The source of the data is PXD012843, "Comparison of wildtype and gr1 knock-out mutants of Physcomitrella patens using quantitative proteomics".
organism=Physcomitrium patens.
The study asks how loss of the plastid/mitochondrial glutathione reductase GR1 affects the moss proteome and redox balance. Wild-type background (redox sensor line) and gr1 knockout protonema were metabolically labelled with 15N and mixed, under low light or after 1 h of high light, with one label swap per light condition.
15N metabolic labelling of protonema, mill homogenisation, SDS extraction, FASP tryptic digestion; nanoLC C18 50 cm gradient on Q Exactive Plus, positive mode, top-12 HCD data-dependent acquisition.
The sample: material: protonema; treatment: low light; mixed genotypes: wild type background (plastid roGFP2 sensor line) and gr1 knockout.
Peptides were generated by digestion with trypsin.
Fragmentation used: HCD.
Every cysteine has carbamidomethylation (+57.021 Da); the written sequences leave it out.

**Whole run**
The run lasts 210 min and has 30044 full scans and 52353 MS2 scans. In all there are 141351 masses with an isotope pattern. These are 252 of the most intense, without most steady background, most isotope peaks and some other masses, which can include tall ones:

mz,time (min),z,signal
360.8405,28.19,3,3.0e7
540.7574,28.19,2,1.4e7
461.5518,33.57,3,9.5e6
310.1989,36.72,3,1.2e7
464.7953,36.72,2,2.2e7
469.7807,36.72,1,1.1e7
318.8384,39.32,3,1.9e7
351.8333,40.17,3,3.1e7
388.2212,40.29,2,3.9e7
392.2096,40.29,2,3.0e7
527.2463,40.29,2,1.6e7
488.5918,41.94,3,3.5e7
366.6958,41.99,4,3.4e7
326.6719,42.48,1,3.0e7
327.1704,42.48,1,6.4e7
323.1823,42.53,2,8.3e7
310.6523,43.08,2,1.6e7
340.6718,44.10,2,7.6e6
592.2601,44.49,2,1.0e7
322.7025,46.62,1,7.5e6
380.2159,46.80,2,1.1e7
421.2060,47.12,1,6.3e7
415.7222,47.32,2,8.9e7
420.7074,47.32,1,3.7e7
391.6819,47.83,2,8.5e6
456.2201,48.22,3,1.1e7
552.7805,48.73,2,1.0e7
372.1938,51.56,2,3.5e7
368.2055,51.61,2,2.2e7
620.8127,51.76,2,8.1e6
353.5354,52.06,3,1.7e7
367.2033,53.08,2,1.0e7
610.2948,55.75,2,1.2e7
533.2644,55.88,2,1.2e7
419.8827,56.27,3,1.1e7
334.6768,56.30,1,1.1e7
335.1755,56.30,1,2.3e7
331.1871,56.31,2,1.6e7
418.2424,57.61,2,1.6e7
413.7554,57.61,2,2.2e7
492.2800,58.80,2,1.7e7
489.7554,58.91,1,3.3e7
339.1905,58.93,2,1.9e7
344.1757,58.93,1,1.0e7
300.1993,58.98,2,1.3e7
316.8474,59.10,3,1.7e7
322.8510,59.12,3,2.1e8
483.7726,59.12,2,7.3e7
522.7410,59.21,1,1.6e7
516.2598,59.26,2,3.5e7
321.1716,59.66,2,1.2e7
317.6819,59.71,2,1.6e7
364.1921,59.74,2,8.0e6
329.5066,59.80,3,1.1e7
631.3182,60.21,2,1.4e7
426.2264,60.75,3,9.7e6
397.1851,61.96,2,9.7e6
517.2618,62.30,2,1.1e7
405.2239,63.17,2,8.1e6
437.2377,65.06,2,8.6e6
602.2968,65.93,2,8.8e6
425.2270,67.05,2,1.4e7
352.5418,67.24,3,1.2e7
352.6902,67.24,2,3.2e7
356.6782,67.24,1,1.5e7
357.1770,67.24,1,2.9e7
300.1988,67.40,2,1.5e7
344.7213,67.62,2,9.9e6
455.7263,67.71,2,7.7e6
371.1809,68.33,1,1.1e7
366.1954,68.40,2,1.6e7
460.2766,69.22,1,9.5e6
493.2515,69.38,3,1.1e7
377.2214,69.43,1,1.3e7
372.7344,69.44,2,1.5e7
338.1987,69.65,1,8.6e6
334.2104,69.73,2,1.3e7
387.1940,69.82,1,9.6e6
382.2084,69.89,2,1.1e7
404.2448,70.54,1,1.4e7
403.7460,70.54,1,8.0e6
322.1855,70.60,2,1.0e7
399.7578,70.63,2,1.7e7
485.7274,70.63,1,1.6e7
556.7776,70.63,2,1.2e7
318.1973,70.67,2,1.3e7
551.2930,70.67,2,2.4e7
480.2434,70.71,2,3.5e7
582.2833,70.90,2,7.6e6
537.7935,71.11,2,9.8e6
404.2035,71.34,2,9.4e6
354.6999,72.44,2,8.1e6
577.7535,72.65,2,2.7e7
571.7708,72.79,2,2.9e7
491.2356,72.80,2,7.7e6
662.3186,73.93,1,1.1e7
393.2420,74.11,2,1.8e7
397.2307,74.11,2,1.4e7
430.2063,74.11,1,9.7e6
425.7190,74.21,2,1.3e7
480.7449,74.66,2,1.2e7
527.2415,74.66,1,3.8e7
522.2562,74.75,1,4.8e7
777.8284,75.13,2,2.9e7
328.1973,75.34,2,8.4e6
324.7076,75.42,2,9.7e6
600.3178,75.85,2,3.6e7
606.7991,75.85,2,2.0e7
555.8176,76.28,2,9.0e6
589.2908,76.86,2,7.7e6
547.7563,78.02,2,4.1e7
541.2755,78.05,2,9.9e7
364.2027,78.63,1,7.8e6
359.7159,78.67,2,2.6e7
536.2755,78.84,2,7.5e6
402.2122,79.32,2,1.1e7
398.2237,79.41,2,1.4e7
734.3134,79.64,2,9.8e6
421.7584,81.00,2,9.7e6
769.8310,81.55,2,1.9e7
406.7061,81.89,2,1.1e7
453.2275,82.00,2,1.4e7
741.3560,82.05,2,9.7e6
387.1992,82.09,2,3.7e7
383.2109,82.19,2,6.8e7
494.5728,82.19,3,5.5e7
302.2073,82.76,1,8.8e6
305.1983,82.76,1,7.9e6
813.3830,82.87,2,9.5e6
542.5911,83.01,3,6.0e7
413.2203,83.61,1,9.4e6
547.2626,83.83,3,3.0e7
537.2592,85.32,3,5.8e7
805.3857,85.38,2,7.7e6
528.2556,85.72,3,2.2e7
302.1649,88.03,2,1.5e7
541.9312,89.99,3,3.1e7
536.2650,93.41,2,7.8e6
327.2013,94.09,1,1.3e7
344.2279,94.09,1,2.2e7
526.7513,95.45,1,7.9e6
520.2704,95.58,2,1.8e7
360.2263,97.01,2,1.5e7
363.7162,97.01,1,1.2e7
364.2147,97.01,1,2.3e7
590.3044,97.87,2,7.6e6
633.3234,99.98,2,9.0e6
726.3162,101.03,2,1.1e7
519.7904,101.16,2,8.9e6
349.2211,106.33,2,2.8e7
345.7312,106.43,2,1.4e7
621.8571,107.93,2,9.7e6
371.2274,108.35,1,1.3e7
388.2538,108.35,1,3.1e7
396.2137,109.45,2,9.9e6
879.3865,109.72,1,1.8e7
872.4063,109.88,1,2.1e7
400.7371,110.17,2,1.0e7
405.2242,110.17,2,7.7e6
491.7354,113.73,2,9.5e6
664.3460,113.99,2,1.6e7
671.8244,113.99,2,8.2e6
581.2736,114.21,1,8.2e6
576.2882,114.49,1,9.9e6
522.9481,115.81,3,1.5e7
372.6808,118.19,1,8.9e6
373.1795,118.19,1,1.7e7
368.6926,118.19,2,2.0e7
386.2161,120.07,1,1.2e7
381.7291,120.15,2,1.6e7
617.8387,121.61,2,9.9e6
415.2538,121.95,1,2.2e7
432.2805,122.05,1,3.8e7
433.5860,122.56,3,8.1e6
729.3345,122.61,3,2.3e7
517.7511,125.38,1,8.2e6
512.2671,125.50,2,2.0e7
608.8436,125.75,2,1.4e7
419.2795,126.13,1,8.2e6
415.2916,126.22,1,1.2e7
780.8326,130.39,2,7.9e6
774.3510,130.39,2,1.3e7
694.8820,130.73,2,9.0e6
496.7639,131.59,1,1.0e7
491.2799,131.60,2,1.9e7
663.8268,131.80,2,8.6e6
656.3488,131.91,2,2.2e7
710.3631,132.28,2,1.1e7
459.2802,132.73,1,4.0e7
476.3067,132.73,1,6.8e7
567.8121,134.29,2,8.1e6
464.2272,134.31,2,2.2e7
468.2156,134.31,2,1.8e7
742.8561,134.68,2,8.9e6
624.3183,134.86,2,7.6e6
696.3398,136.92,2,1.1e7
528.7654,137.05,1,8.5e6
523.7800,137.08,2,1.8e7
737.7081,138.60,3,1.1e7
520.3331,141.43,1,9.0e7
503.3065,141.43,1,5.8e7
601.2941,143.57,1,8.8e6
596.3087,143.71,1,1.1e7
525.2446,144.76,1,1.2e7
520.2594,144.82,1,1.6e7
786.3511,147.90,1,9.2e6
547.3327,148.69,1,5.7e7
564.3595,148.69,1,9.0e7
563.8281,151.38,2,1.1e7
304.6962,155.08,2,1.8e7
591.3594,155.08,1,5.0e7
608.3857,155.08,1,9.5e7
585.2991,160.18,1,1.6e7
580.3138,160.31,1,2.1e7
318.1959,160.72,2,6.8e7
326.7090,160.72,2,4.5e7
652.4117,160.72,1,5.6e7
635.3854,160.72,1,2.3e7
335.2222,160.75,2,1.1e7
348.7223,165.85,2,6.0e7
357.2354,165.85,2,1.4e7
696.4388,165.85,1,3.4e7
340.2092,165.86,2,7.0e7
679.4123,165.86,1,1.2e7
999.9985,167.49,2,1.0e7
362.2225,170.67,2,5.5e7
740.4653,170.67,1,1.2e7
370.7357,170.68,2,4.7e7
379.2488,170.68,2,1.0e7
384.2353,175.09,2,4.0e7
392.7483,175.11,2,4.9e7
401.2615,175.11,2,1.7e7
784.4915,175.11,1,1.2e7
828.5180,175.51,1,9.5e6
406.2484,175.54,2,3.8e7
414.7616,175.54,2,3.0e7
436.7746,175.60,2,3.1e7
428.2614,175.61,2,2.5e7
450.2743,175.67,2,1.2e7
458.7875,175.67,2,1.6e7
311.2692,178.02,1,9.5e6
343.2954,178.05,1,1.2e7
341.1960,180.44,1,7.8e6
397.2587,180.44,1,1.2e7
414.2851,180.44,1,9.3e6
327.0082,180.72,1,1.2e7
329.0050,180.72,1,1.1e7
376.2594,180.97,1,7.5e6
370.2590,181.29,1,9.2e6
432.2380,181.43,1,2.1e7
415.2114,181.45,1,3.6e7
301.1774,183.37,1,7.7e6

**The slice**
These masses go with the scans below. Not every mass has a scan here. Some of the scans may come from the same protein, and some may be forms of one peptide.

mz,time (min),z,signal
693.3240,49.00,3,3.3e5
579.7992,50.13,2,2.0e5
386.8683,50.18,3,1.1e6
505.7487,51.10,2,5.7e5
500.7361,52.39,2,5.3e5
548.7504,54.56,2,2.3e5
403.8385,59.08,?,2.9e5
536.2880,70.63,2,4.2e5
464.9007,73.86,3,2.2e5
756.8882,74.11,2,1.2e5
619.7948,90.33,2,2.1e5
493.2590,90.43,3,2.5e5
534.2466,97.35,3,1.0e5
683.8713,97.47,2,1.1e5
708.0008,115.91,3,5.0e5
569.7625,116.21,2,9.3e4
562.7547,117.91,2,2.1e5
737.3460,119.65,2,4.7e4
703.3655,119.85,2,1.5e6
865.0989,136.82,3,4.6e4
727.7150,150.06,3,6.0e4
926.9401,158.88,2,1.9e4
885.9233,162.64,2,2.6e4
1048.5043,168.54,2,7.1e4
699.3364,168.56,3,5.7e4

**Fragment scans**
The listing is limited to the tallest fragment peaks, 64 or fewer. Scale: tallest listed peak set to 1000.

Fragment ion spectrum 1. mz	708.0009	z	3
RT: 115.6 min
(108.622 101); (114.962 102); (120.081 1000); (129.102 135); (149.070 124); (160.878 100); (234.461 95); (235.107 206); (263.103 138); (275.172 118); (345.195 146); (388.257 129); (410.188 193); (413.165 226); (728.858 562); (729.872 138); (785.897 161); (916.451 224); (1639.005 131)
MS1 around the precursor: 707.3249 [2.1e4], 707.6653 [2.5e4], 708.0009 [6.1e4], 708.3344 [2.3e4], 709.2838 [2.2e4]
Fragment annotation: 275.172 is y2 +QK | 388.257 is y3 +L | 916.451 is y8 | 728.858 is y13++ | 263.103 is b2 +FD | 129.102 is y1-H2O | 235.107 is a2 | 413.165 is internal-PDAE | 120.081 is immonium F
Sequence: FDDSSIPDAEKPVCGDLQK isolated at M+1
Certainty: highly likely, 90%

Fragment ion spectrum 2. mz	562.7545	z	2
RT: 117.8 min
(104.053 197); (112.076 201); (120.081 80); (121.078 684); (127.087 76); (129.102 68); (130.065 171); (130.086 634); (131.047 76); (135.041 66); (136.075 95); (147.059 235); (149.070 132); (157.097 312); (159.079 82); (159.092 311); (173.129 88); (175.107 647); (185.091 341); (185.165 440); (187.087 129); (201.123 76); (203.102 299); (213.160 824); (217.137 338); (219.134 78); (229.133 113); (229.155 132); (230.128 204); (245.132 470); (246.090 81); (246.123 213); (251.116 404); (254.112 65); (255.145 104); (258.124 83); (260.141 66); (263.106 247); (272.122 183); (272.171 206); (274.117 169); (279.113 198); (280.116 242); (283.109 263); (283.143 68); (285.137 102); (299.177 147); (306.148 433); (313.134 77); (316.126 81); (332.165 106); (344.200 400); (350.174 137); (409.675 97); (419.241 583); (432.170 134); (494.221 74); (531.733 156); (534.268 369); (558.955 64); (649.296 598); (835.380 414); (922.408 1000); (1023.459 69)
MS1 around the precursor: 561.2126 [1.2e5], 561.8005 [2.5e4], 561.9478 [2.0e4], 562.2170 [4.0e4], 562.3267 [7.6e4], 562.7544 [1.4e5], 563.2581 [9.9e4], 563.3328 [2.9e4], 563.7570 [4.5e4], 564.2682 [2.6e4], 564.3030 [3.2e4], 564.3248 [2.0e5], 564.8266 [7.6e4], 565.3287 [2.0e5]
Fragment annotation: 272.171 is y2 +PR | 419.241 is y3 +F | 534.268 is y4 +D | 649.296 is y5 +D | 835.380 is y6 +W | 922.408 is y7 +S | 1023.459 is y8 +T | 203.102 is b2 +TT | 255.145 is y2-NH3 | 409.675 is y6-NH3++ | 185.091 is b2-H2O | 272.122 is b3-H2O | 175.107 is a2 | 120.081 is immonium F | 159.092 is immonium W
Sequence: TTSWDDFPR
Certainty: almost certain, 99%

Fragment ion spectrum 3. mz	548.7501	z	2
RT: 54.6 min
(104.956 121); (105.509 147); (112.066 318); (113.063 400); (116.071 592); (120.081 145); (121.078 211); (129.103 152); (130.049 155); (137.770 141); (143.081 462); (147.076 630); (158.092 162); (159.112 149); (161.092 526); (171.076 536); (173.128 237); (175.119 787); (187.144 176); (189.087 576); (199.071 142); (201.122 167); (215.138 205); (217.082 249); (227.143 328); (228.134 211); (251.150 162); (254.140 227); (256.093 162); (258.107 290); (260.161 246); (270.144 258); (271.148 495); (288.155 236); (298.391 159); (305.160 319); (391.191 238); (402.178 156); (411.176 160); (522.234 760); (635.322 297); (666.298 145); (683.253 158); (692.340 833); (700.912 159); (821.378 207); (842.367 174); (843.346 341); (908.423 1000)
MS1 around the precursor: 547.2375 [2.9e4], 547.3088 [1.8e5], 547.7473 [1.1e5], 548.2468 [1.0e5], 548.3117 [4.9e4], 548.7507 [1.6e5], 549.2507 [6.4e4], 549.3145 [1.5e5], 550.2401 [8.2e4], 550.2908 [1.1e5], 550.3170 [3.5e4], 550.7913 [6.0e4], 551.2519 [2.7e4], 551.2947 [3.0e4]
Fragment annotation: 175.119 is y1 +R | 391.191 is y3 +TD | 522.234 is y4 +M | 635.322 is y5 +I | 692.340 is y6 +G | 821.378 is y7 +E | 908.423 is y8 +S | 189.087 is b2 +ST | 158.092 is y1-NH3 | 171.076 is b2-H2O | 258.107 is b3-H2O | 161.092 is a2 | 199.071 is internal-SE-H2O | 217.082 is internal-SE
Sequence: STSEGIMTDR
Certainty: almost certain, 99%

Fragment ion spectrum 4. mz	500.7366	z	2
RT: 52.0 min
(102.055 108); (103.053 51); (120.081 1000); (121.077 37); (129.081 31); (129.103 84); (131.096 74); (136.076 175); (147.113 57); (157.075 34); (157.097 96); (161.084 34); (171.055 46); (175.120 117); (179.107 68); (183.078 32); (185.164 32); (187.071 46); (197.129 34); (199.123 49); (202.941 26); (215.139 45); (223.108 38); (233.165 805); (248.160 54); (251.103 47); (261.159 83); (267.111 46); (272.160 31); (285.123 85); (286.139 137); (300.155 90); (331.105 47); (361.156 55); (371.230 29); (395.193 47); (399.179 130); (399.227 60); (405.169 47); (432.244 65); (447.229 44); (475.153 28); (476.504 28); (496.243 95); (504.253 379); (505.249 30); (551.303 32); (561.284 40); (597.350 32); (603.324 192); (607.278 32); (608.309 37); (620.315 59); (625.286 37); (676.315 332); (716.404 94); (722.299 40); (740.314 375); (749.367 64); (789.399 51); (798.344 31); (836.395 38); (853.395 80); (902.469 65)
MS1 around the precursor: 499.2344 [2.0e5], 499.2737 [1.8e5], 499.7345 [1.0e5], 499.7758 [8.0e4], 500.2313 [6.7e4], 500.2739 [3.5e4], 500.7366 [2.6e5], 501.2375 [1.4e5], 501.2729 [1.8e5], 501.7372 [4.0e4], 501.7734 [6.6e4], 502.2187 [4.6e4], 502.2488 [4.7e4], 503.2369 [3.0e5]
Fragment annotation: 147.113 is y1 +K | 248.160 is y2 +T | 395.193 is y3 +M[Oxidation] | 496.243 is y4 +T | 625.286 is y5 +E | 740.314 is y6 +D | 853.395 is y7 +I | 261.159 is b2 +FI | 129.103 is y1-H2O | 432.244 is y4-CH4SO | 561.284 is y5-CH4SO | 607.278 is y5-H2O | 676.315 is y6-CH4SO | 722.299 is y6-H2O | 789.399 is y7-CH4SO | 233.165 is a2 | 102.055 is immonium E | 120.081 is immonium F
Sequence: FIDETM[Oxidation]TK
Certainty: almost certain, 99%

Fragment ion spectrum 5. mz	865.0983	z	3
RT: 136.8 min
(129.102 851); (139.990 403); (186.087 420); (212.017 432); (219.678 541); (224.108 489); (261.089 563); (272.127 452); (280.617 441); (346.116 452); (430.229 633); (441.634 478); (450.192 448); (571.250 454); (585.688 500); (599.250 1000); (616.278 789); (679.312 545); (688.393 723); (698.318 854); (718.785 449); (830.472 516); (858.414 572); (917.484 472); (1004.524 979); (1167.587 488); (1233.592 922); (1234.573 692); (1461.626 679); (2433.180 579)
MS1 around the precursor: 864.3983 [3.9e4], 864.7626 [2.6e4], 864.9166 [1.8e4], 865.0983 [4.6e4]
Fragment annotation: 688.393 is y6 | 830.472 is y8 +AA | 917.484 is y9 +S | 1004.524 is y10 +S | 1233.592 is y12 +ND | 430.229 is b4 | 858.414 is b8 | 129.102 is y1-H2O
Sequence: ATKEPETTVNSTVNDSSAAIEDALK isolated at M+2
Certainty: highly likely, 85%
Not ruled out: none of these (less likely, 15%)

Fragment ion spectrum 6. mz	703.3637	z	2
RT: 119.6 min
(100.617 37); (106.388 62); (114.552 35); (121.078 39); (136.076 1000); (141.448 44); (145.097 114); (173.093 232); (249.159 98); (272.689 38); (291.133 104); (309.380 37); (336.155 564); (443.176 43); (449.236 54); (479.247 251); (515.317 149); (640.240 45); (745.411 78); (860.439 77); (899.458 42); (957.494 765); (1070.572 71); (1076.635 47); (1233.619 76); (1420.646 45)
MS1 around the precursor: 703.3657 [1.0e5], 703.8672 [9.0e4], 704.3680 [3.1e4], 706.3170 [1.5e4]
Fragment annotation: no assignments
Sequence: not identified

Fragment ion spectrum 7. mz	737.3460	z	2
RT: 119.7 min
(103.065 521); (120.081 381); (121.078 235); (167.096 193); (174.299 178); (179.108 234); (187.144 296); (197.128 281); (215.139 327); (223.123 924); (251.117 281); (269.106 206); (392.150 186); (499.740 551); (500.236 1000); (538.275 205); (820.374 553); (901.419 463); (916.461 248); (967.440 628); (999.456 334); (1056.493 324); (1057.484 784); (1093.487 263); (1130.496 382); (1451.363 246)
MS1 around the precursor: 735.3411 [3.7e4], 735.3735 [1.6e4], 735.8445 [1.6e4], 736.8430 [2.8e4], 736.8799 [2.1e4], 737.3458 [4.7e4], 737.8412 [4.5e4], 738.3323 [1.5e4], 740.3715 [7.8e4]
Fragment annotation: 820.374 is y7 | 967.440 is y8 +F | 1130.496 is y9 +Y | 215.139 is b2 +LT | 197.128 is b2-H2O | 187.144 is a2 | 120.081 is immonium F
Sequence: LTEYFEDVSNTR
Certainty: highly likely, 90%

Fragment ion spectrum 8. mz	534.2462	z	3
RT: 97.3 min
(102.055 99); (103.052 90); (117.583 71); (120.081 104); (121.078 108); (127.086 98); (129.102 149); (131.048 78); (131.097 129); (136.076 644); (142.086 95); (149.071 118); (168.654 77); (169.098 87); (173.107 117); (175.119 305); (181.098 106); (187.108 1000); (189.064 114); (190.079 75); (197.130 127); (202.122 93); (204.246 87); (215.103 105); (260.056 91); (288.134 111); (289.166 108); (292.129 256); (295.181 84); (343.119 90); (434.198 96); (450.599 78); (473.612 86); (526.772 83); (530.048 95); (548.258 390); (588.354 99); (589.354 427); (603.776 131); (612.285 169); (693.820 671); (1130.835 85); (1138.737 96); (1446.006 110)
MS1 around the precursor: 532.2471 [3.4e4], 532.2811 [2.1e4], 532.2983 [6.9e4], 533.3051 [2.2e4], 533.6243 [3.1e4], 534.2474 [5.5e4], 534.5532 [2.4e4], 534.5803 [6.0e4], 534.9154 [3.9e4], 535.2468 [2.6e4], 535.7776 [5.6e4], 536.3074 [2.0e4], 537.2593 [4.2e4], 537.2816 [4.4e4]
Fragment annotation: 175.119 is y1 +R | 434.198 is y6++ | 548.258 is y8++ +VE | 612.285 is y9++ +Q | 693.820 is y10++ +Y | 215.103 is b2 +DV | 603.776 is y9-NH3++ | 187.108 is a2 | 292.129 is internal-YQ | 102.055 is immonium E | 136.076 is immonium Y
Sequence: DVYQVEEEYRDR
Certainty: highly likely, 90%

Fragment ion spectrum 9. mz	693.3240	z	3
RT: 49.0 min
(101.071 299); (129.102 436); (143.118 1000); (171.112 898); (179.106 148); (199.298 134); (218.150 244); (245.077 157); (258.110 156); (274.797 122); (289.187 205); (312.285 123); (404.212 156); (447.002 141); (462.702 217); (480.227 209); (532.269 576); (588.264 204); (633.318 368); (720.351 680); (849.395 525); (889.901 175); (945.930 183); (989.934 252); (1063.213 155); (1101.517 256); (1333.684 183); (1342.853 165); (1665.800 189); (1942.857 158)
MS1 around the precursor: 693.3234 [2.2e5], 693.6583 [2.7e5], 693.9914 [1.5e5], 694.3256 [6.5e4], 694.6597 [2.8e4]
Fragment annotation: 218.150 is y2 +AK | 289.187 is y3 +A | 404.212 is y4 +D | 532.269 is y6 +GA | 633.318 is y7 +T | 720.351 is y8 +S | 849.395 is y9 +E | 889.901 is y18++ | 989.934 is y20++ +AE | 171.112 is b2 +VA | 1101.517 is b11 | 129.102 is y1-H2O | 480.227 is y10-H2O++ | 143.118 is a2 | 245.077 is internal-ED | 258.110 is internal-QE | 101.071 is immonium Q
Sequence: VAEDVKSEDGAQESTGADAAK
Certainty: almost certain, 99%

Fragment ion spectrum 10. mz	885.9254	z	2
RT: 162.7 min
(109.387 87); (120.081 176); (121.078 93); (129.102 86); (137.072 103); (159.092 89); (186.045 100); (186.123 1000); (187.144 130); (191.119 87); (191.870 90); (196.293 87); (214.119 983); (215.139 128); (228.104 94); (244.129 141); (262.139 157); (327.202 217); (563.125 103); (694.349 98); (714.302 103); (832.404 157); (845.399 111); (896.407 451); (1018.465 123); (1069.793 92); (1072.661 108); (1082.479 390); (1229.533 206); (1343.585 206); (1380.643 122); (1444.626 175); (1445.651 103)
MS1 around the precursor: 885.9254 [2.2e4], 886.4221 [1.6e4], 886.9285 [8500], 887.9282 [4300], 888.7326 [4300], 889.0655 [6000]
Fragment annotation: 262.139 is y2 +DK | 896.407 is y8 | 1082.479 is y9 +W | 1229.533 is y10 +F | 1343.585 is y11 +N | 1444.626 is y12 +T | 214.119 is b2 +NV | 327.202 is b3 +L | 129.102 is y1-H2O | 244.129 is y2-H2O | 832.404 is y8-CH4SO | 1380.643 is y12-CH4SO | 714.302 is y12-NH3++ | 186.123 is a2 | 187.144 is internal-LT-CO | 215.139 is internal-LT | 120.081 is immonium F | 159.092 is immonium W
Sequence: NVLTNFWGM[Oxidation]DLTTDK
Certainty: almost certain, 99%

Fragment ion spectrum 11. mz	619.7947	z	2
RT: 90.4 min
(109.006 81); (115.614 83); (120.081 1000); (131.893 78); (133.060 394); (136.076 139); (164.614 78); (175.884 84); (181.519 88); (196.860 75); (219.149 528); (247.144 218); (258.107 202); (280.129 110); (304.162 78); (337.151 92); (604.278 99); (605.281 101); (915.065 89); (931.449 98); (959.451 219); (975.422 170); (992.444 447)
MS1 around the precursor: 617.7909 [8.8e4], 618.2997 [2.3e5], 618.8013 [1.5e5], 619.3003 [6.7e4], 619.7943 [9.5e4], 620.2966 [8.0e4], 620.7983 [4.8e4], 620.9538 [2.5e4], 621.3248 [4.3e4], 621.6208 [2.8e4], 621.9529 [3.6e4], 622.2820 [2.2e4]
Fragment annotation: 133.060 is y1 +N | 280.129 is y2 +F | 992.444 is y8 | 247.144 is b2 +VF | 959.451 is b8 | 975.422 is y8-NH3 | 219.149 is a2 | 120.081 is immonium F
Sequence: VFTDRPNEFN
Certainty: more likely than not, 70%
Not ruled out: none of these (less likely, 30%)

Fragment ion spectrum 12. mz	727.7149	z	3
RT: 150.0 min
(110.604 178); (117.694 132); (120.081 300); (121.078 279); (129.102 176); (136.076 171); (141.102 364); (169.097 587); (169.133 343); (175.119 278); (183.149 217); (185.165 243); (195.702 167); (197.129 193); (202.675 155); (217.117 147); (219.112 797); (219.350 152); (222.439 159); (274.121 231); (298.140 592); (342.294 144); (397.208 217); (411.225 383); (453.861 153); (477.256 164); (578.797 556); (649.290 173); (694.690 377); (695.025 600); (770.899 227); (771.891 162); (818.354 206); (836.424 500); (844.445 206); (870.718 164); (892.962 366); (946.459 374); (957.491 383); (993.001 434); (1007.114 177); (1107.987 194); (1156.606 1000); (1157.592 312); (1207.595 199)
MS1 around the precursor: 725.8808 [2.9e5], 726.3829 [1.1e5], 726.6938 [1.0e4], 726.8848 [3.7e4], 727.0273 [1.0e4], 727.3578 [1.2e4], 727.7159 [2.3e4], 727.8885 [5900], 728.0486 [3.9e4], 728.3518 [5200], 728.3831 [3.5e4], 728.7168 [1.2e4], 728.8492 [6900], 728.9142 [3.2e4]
Fragment annotation: 175.119 is y1 +R | 818.354 is y7 | 946.459 is y8 +K | 1156.606 is y10 +PI | 578.797 is y10++ | 770.899 is y14++ | 836.424 is y15++ +M | 892.962 is y16++ +I | 957.491 is y17++ +E | 993.001 is y18++ +A | 694.690 is y19+++ +P | 197.129 is b2 +VP | 397.208 is b4 +AE | 169.133 is a2 | 274.121 is internal-MAA | 298.140 is internal-PAE | 411.225 is internal-PAEI | 695.025 is y19+++ isotope
Sequence: VPAEIMAALEPIKDNDEAVR
Certainty: highly likely, 90%

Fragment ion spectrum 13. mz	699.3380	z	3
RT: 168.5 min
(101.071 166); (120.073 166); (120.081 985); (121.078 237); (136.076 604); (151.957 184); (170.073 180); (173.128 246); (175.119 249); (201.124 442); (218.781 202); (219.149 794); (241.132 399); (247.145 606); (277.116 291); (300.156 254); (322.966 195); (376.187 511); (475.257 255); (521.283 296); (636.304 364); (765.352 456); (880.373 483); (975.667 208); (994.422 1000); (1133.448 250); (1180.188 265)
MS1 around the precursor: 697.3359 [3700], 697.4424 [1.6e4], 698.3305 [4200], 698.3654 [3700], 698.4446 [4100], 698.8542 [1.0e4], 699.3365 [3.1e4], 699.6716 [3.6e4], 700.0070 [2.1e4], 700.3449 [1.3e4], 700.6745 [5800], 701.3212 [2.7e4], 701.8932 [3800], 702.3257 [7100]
Fragment annotation: 175.119 is y1 +R | 521.283 is y4 +QAF | 636.304 is y5 +D | 765.352 is y6 +E | 880.373 is y7 +D | 994.422 is y8 +N | 247.145 is b2 +VF | 376.187 is b3 +E | 475.257 is b4 +V | 219.149 is a2 | 173.128 is internal-SL-CO | 201.124 is internal-SL | 277.116 is internal-FE | 300.156 is internal-LAD | 101.071 is immonium Q | 120.081 is immonium F
Sequence: VFEVSLADLQNDEDQAFR
Certainty: almost certain, 99%

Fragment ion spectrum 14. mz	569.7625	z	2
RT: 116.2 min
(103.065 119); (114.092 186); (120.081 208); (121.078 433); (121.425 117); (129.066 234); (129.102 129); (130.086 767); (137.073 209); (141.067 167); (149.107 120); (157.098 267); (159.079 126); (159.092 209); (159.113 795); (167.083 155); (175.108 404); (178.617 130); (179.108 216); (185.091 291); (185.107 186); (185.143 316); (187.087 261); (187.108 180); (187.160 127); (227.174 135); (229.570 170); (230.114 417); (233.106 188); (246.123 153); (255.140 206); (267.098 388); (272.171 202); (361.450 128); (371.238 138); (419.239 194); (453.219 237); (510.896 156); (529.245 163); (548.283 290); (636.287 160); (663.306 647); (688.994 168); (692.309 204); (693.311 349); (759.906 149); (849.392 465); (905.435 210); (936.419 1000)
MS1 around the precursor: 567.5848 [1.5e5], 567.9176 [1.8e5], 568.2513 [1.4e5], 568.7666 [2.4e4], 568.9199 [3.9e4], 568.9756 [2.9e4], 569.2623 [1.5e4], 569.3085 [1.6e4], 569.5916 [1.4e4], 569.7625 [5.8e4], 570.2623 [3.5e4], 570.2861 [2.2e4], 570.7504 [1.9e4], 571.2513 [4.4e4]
Fragment annotation: 272.171 is y2 +PR | 419.239 is y3 +F | 548.283 is y4 +E | 663.306 is y5 +D | 849.392 is y6 +W | 936.419 is y7 +S | 185.091 is b2-H2O | 175.108 is a2 | 120.081 is immonium F | 159.092 is immonium W
Sequence: TTSWDEFPR
Certainty: almost certain, 99%

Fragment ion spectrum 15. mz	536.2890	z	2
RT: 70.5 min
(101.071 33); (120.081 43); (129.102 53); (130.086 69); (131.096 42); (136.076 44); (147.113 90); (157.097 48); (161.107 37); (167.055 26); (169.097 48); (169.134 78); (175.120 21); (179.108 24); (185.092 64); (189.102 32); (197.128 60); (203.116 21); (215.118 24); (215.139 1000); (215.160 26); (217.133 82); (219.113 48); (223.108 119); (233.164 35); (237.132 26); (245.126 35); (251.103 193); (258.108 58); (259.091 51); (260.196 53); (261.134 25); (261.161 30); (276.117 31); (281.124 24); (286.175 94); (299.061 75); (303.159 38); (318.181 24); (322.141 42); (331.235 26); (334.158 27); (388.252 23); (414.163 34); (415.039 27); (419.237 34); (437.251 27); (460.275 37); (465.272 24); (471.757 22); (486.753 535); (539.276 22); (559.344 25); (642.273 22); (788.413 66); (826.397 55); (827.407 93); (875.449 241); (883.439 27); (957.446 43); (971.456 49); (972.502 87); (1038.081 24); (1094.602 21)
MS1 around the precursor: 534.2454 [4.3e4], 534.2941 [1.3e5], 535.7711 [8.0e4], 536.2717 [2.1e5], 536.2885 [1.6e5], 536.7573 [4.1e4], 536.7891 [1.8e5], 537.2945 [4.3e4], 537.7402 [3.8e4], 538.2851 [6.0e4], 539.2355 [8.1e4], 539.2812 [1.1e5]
Fragment annotation: 147.113 is y1 +K | 260.196 is y2 +L | 331.235 is y3 +A | 460.275 is y4 +E | 559.344 is y5 +V | 788.413 is y7 +ND | 875.449 is y8 +S | 972.502 is y9 +P | 486.753 is y9++ | 197.128 is b2 +VP | 129.102 is y1-H2O | 130.086 is y1-NH3 | 169.134 is a2 | 414.163 is internal-PSND | 642.273 is internal-PSNDVE
Sequence: VPSNDVEALK
Certainty: almost certain, 99%

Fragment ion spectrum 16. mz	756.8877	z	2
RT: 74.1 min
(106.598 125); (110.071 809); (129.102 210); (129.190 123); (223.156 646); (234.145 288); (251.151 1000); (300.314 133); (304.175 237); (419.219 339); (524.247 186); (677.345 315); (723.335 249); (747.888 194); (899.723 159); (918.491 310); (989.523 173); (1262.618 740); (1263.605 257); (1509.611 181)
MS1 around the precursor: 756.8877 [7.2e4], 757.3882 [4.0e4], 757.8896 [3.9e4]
Fragment annotation: 234.145 is y2 +SK | 677.345 is y7 | 918.491 is y10 +GAI | 989.523 is y11 +A | 1262.618 is y14 +ASD | 251.151 is b2 +HL | 524.247 is b5 +ASD | 723.335 is b8 +AGA | 129.102 is y1-H2O | 304.175 is b3-H2O | 223.156 is a2 | 747.888 is precursor-H2O++ | 110.071 is immonium H
Sequence: HLASDAGAIGDGTISK
Certainty: highly likely, 90%

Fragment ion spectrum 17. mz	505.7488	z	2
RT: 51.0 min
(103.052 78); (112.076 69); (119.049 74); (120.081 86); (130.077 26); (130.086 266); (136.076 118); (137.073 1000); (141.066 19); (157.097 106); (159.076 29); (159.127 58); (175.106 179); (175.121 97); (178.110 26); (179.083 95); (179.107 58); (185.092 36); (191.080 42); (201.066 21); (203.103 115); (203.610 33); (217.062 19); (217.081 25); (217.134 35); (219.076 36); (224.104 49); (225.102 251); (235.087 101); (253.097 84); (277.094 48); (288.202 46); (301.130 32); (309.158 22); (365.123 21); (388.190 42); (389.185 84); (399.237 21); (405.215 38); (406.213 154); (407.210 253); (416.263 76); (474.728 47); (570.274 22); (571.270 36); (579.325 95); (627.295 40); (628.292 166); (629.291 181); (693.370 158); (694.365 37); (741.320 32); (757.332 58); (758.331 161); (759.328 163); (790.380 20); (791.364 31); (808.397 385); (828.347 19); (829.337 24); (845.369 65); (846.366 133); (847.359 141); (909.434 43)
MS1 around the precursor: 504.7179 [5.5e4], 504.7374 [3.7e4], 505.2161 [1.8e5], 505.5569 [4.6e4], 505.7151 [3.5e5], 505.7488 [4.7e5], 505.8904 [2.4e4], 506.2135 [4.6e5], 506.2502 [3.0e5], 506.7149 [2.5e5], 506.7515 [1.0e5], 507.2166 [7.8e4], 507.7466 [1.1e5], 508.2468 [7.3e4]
Fragment annotation: 175.121 is y1 +R | 288.202 is y2 +L | 416.263 is y3 +Q | 579.325 is y4 +Y | 693.370 is y5 +N | 808.397 is y6 +D | 909.434 is y7 +T | 203.103 is b2 +TT | 399.237 is y3-NH3 | 790.380 is y6-H2O | 791.364 is y6-NH3 | 185.092 is b2-H2O | 175.106 is a2 | 405.215 is internal-YQL | 136.076 is immonium Y
Sequence: TTDNYQLR
Certainty: about even, 50%
Not ruled out: TTDNYQIR (about even, 50%)

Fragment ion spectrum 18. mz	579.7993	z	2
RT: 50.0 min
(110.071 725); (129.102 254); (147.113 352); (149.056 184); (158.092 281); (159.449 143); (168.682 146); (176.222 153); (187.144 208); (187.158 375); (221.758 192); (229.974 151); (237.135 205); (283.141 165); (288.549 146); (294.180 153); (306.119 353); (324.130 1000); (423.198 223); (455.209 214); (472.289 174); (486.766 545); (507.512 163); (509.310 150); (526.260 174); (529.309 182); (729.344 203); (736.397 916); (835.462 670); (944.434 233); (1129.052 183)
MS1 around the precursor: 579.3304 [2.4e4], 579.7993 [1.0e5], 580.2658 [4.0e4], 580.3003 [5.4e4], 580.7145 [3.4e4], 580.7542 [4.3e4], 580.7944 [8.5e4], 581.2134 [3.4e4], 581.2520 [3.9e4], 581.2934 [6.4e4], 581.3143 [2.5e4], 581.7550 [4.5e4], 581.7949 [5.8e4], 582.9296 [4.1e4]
Fragment annotation: 472.289 is y4 | 736.397 is y6 +YT | 835.462 is y7 +V | 486.766 is y8++ +H | 324.130 is b3 +GEH | 423.198 is b4 +V | 158.092 is y1-NH3 | 306.119 is b3-H2O | 237.135 is internal-HV | 110.071 is immonium H
Sequence: GEHVYTPVTR
Certainty: highly likely, 90%

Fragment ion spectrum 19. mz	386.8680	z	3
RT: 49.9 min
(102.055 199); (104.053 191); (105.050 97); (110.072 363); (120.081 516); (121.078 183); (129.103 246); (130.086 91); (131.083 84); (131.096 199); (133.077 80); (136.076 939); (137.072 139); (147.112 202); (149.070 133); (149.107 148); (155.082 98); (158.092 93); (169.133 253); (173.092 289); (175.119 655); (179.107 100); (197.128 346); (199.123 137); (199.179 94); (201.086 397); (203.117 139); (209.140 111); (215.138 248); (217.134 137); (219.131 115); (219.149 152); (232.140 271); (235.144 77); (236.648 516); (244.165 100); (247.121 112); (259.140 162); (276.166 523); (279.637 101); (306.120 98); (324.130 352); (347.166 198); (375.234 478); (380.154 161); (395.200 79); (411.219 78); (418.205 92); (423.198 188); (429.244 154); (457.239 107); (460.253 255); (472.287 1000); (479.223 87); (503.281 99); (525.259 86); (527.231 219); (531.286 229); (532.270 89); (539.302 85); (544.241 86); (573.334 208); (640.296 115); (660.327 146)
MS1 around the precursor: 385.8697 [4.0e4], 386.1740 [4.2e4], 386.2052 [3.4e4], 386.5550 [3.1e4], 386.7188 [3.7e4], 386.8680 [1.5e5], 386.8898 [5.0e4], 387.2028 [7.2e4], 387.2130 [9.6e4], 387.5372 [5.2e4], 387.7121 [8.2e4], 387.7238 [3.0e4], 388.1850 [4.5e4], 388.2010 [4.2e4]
Same neutral mass as scan 18, in a different charge state and at about the same time. Recurring here: scan 18's b3, b4 and y4.
Fragment annotation: 175.119 is y1 +R | 276.166 is y2 +T | 375.234 is y3 +V | 472.287 is y4 +P | 236.648 is y4++ | 573.334 is y5 +T | 324.130 is b3 +GEH | 423.198 is b4 +V | 158.092 is y1-NH3 | 259.140 is y2-NH3 | 306.120 is b3-H2O | 395.200 is a4 | 169.133 is internal-PV-CO | 197.128 is internal-PV | 102.055 is immonium E | 110.072 is immonium H | 136.076 is immonium Y
Sequence: GEHVYTPVTR
Certainty: almost certain, 99%

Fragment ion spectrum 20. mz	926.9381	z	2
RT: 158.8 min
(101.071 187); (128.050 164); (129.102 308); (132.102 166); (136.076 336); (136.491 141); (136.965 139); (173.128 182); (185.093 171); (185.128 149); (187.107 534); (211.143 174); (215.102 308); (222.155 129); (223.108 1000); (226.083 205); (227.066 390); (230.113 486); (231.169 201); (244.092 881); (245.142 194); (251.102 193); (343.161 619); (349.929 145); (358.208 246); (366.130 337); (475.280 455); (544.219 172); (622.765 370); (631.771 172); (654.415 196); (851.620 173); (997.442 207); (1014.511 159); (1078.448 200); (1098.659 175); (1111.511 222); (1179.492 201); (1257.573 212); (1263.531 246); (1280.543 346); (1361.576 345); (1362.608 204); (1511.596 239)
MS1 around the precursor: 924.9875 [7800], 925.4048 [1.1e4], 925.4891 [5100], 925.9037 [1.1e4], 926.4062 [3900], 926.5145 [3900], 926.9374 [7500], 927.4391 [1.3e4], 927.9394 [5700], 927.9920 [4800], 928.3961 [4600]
Fragment annotation: 132.102 is y1 +L | 231.169 is y2 +V | 251.102 is b2 +SY | 366.130 is b3 +D | 1078.448 is b9 | 1179.492 is b10 +T | 1280.543 is b11 +T | 631.771 is b11-H2O++ | 223.108 is a2 | 343.161 is internal-VQD | 101.071 is immonium Q | 136.076 is immonium Y
Sequence: SYDPTTHFETTVQDVL
Certainty: highly likely, 90%

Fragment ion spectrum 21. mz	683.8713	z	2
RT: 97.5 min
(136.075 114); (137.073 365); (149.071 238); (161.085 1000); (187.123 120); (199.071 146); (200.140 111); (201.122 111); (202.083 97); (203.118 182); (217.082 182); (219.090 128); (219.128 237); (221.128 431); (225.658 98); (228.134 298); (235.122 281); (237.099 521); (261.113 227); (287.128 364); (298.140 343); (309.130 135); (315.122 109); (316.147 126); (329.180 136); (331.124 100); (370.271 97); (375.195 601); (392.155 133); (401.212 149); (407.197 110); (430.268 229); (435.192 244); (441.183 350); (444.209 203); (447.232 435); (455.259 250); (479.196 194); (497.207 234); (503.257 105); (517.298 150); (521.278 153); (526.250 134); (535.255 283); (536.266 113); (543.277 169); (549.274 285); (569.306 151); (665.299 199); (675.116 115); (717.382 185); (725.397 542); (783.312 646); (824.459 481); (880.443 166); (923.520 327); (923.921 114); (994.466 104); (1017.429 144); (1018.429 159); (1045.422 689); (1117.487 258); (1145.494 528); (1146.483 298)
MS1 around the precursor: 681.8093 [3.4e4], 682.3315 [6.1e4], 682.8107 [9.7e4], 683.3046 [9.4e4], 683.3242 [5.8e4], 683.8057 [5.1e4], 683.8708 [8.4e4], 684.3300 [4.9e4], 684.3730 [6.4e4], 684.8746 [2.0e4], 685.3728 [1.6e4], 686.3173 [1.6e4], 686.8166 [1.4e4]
Fragment annotation: 455.259 is y4 | 569.306 is y5 +N | 725.397 is y7 +GV | 824.459 is y8 +V | 923.520 is y9 +V | 217.082 is b2 +DT | 316.147 is b3 +V | 444.209 is b4 +Q | 543.277 is b5 +V | 199.071 is b2-H2O | 298.140 is b3-H2O | 526.250 is b5-NH3
Sequence: DTVQVVGVNPNPK
Certainty: almost certain, 99%

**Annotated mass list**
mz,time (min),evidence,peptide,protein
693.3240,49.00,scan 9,VAEDVKSEDGAQESTGADAAK,CS domain-containing protein (A0A2K1JKL0)
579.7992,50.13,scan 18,GEHVYTPVTR,Putative vacuaolar aspartic proteinase (Q70BT3)
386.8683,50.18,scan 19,GEHVYTPVTR,Putative vacuaolar aspartic proteinase (Q70BT3)
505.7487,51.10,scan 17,TTDNYQLR (I or L uncertain),Small ribosomal subunit protein eS1 (A9SLV9)
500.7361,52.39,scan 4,FIDETM[Oxidation]TK,Cyanobacterial aminoacyl-tRNA synthetase CAAD domain-containing protein (A9S7F4)
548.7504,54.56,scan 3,STSEGIMTDR,rps8
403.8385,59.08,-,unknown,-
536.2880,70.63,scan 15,VPSNDVEALK,a variant or close relative of Guanosine nucleotide diphosphate dissociation inhibitor (A9SJS2)
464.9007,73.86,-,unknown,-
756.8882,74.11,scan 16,HLASDAGAIGDGTISK,GDSL esterase/lipase (A0A2K1L8I5)
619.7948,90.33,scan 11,VFTDRPNEFN (uncertain),"hpl, if the peptide is right"
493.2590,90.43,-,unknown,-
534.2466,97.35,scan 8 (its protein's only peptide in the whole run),DVYQVEEEYRDR,Thioredoxin domain-containing protein (A0A2K1ILR2) (rests on one peptide)
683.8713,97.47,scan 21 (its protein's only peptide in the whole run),DTVQVVGVNPNPK,Methyltransferase type 11 domain-containing protein (A0A7I4AQR4) (rests on one peptide)
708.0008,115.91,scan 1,FDDSSIPDAEKPVCGDLQK isolated at M+1,hpl
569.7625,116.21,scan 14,TTSWDEFPR,a variant or close relative of methylenetetrahydrofolate reductase (NADH) (A9U4S7)
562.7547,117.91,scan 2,TTSWDDFPR,methylenetetrahydrofolate reductase (NADH) (A9U4S7)
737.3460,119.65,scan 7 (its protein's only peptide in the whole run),LTEYFEDVSNTR,Uncharacterized protein (A9RYA4) (rests on one peptide)
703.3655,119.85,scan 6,unknown,-
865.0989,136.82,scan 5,ATKEPETTVNSTVNDSSAAIEDALK isolated at M+2,a variant or close relative of Cyanobacterial aminoacyl-tRNA synthetase CAAD domain-containing protein (A9S7F4)
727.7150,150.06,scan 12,VPAEIMAALEPIKDNDEAVR,methylenetetrahydrofolate reductase (NADH) (A9U4S7)
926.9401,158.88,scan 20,SYDPTTHFETTVQDVL,Guanosine nucleotide diphosphate dissociation inhibitor (A9SJS2)
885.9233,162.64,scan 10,NVLTNFWGM[Oxidation]DLTTDK,Small ribosomal subunit protein eS1 (A9SLV9)
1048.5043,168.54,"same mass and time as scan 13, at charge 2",VFEVSLADLQNDEDQAFR,Small ribosomal subunit protein eS1 (A9SLV9)
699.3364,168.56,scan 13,VFEVSLADLQNDEDQAFR,Small ribosomal subunit protein eS1 (A9SLV9)

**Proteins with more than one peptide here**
- Scans 2, 12 and 14: 3 peptides of methylenetetrahydrofolate reductase (NADH) (LOC112276809, A9U4S7) or of its close relatives.
- Scans 4 and 5: 2 peptides of Cyanobacterial aminoacyl-tRNA synthetase CAAD domain-containing protein (LOC112278543, A9S7F4) or of its close relatives.
- Scans 10, 13 and 17: 3 peptides of Small ribosomal subunit protein eS1 (LOC112275360, A9SLV9). These scans cover residues 65-82, 95-109 and 129-136 of its 263 residues.
- Scans 15 and 20: 2 peptides of Guanosine nucleotide diphosphate dissociation inhibitor (LOC112274546, A9SJS2) or of its close relatives.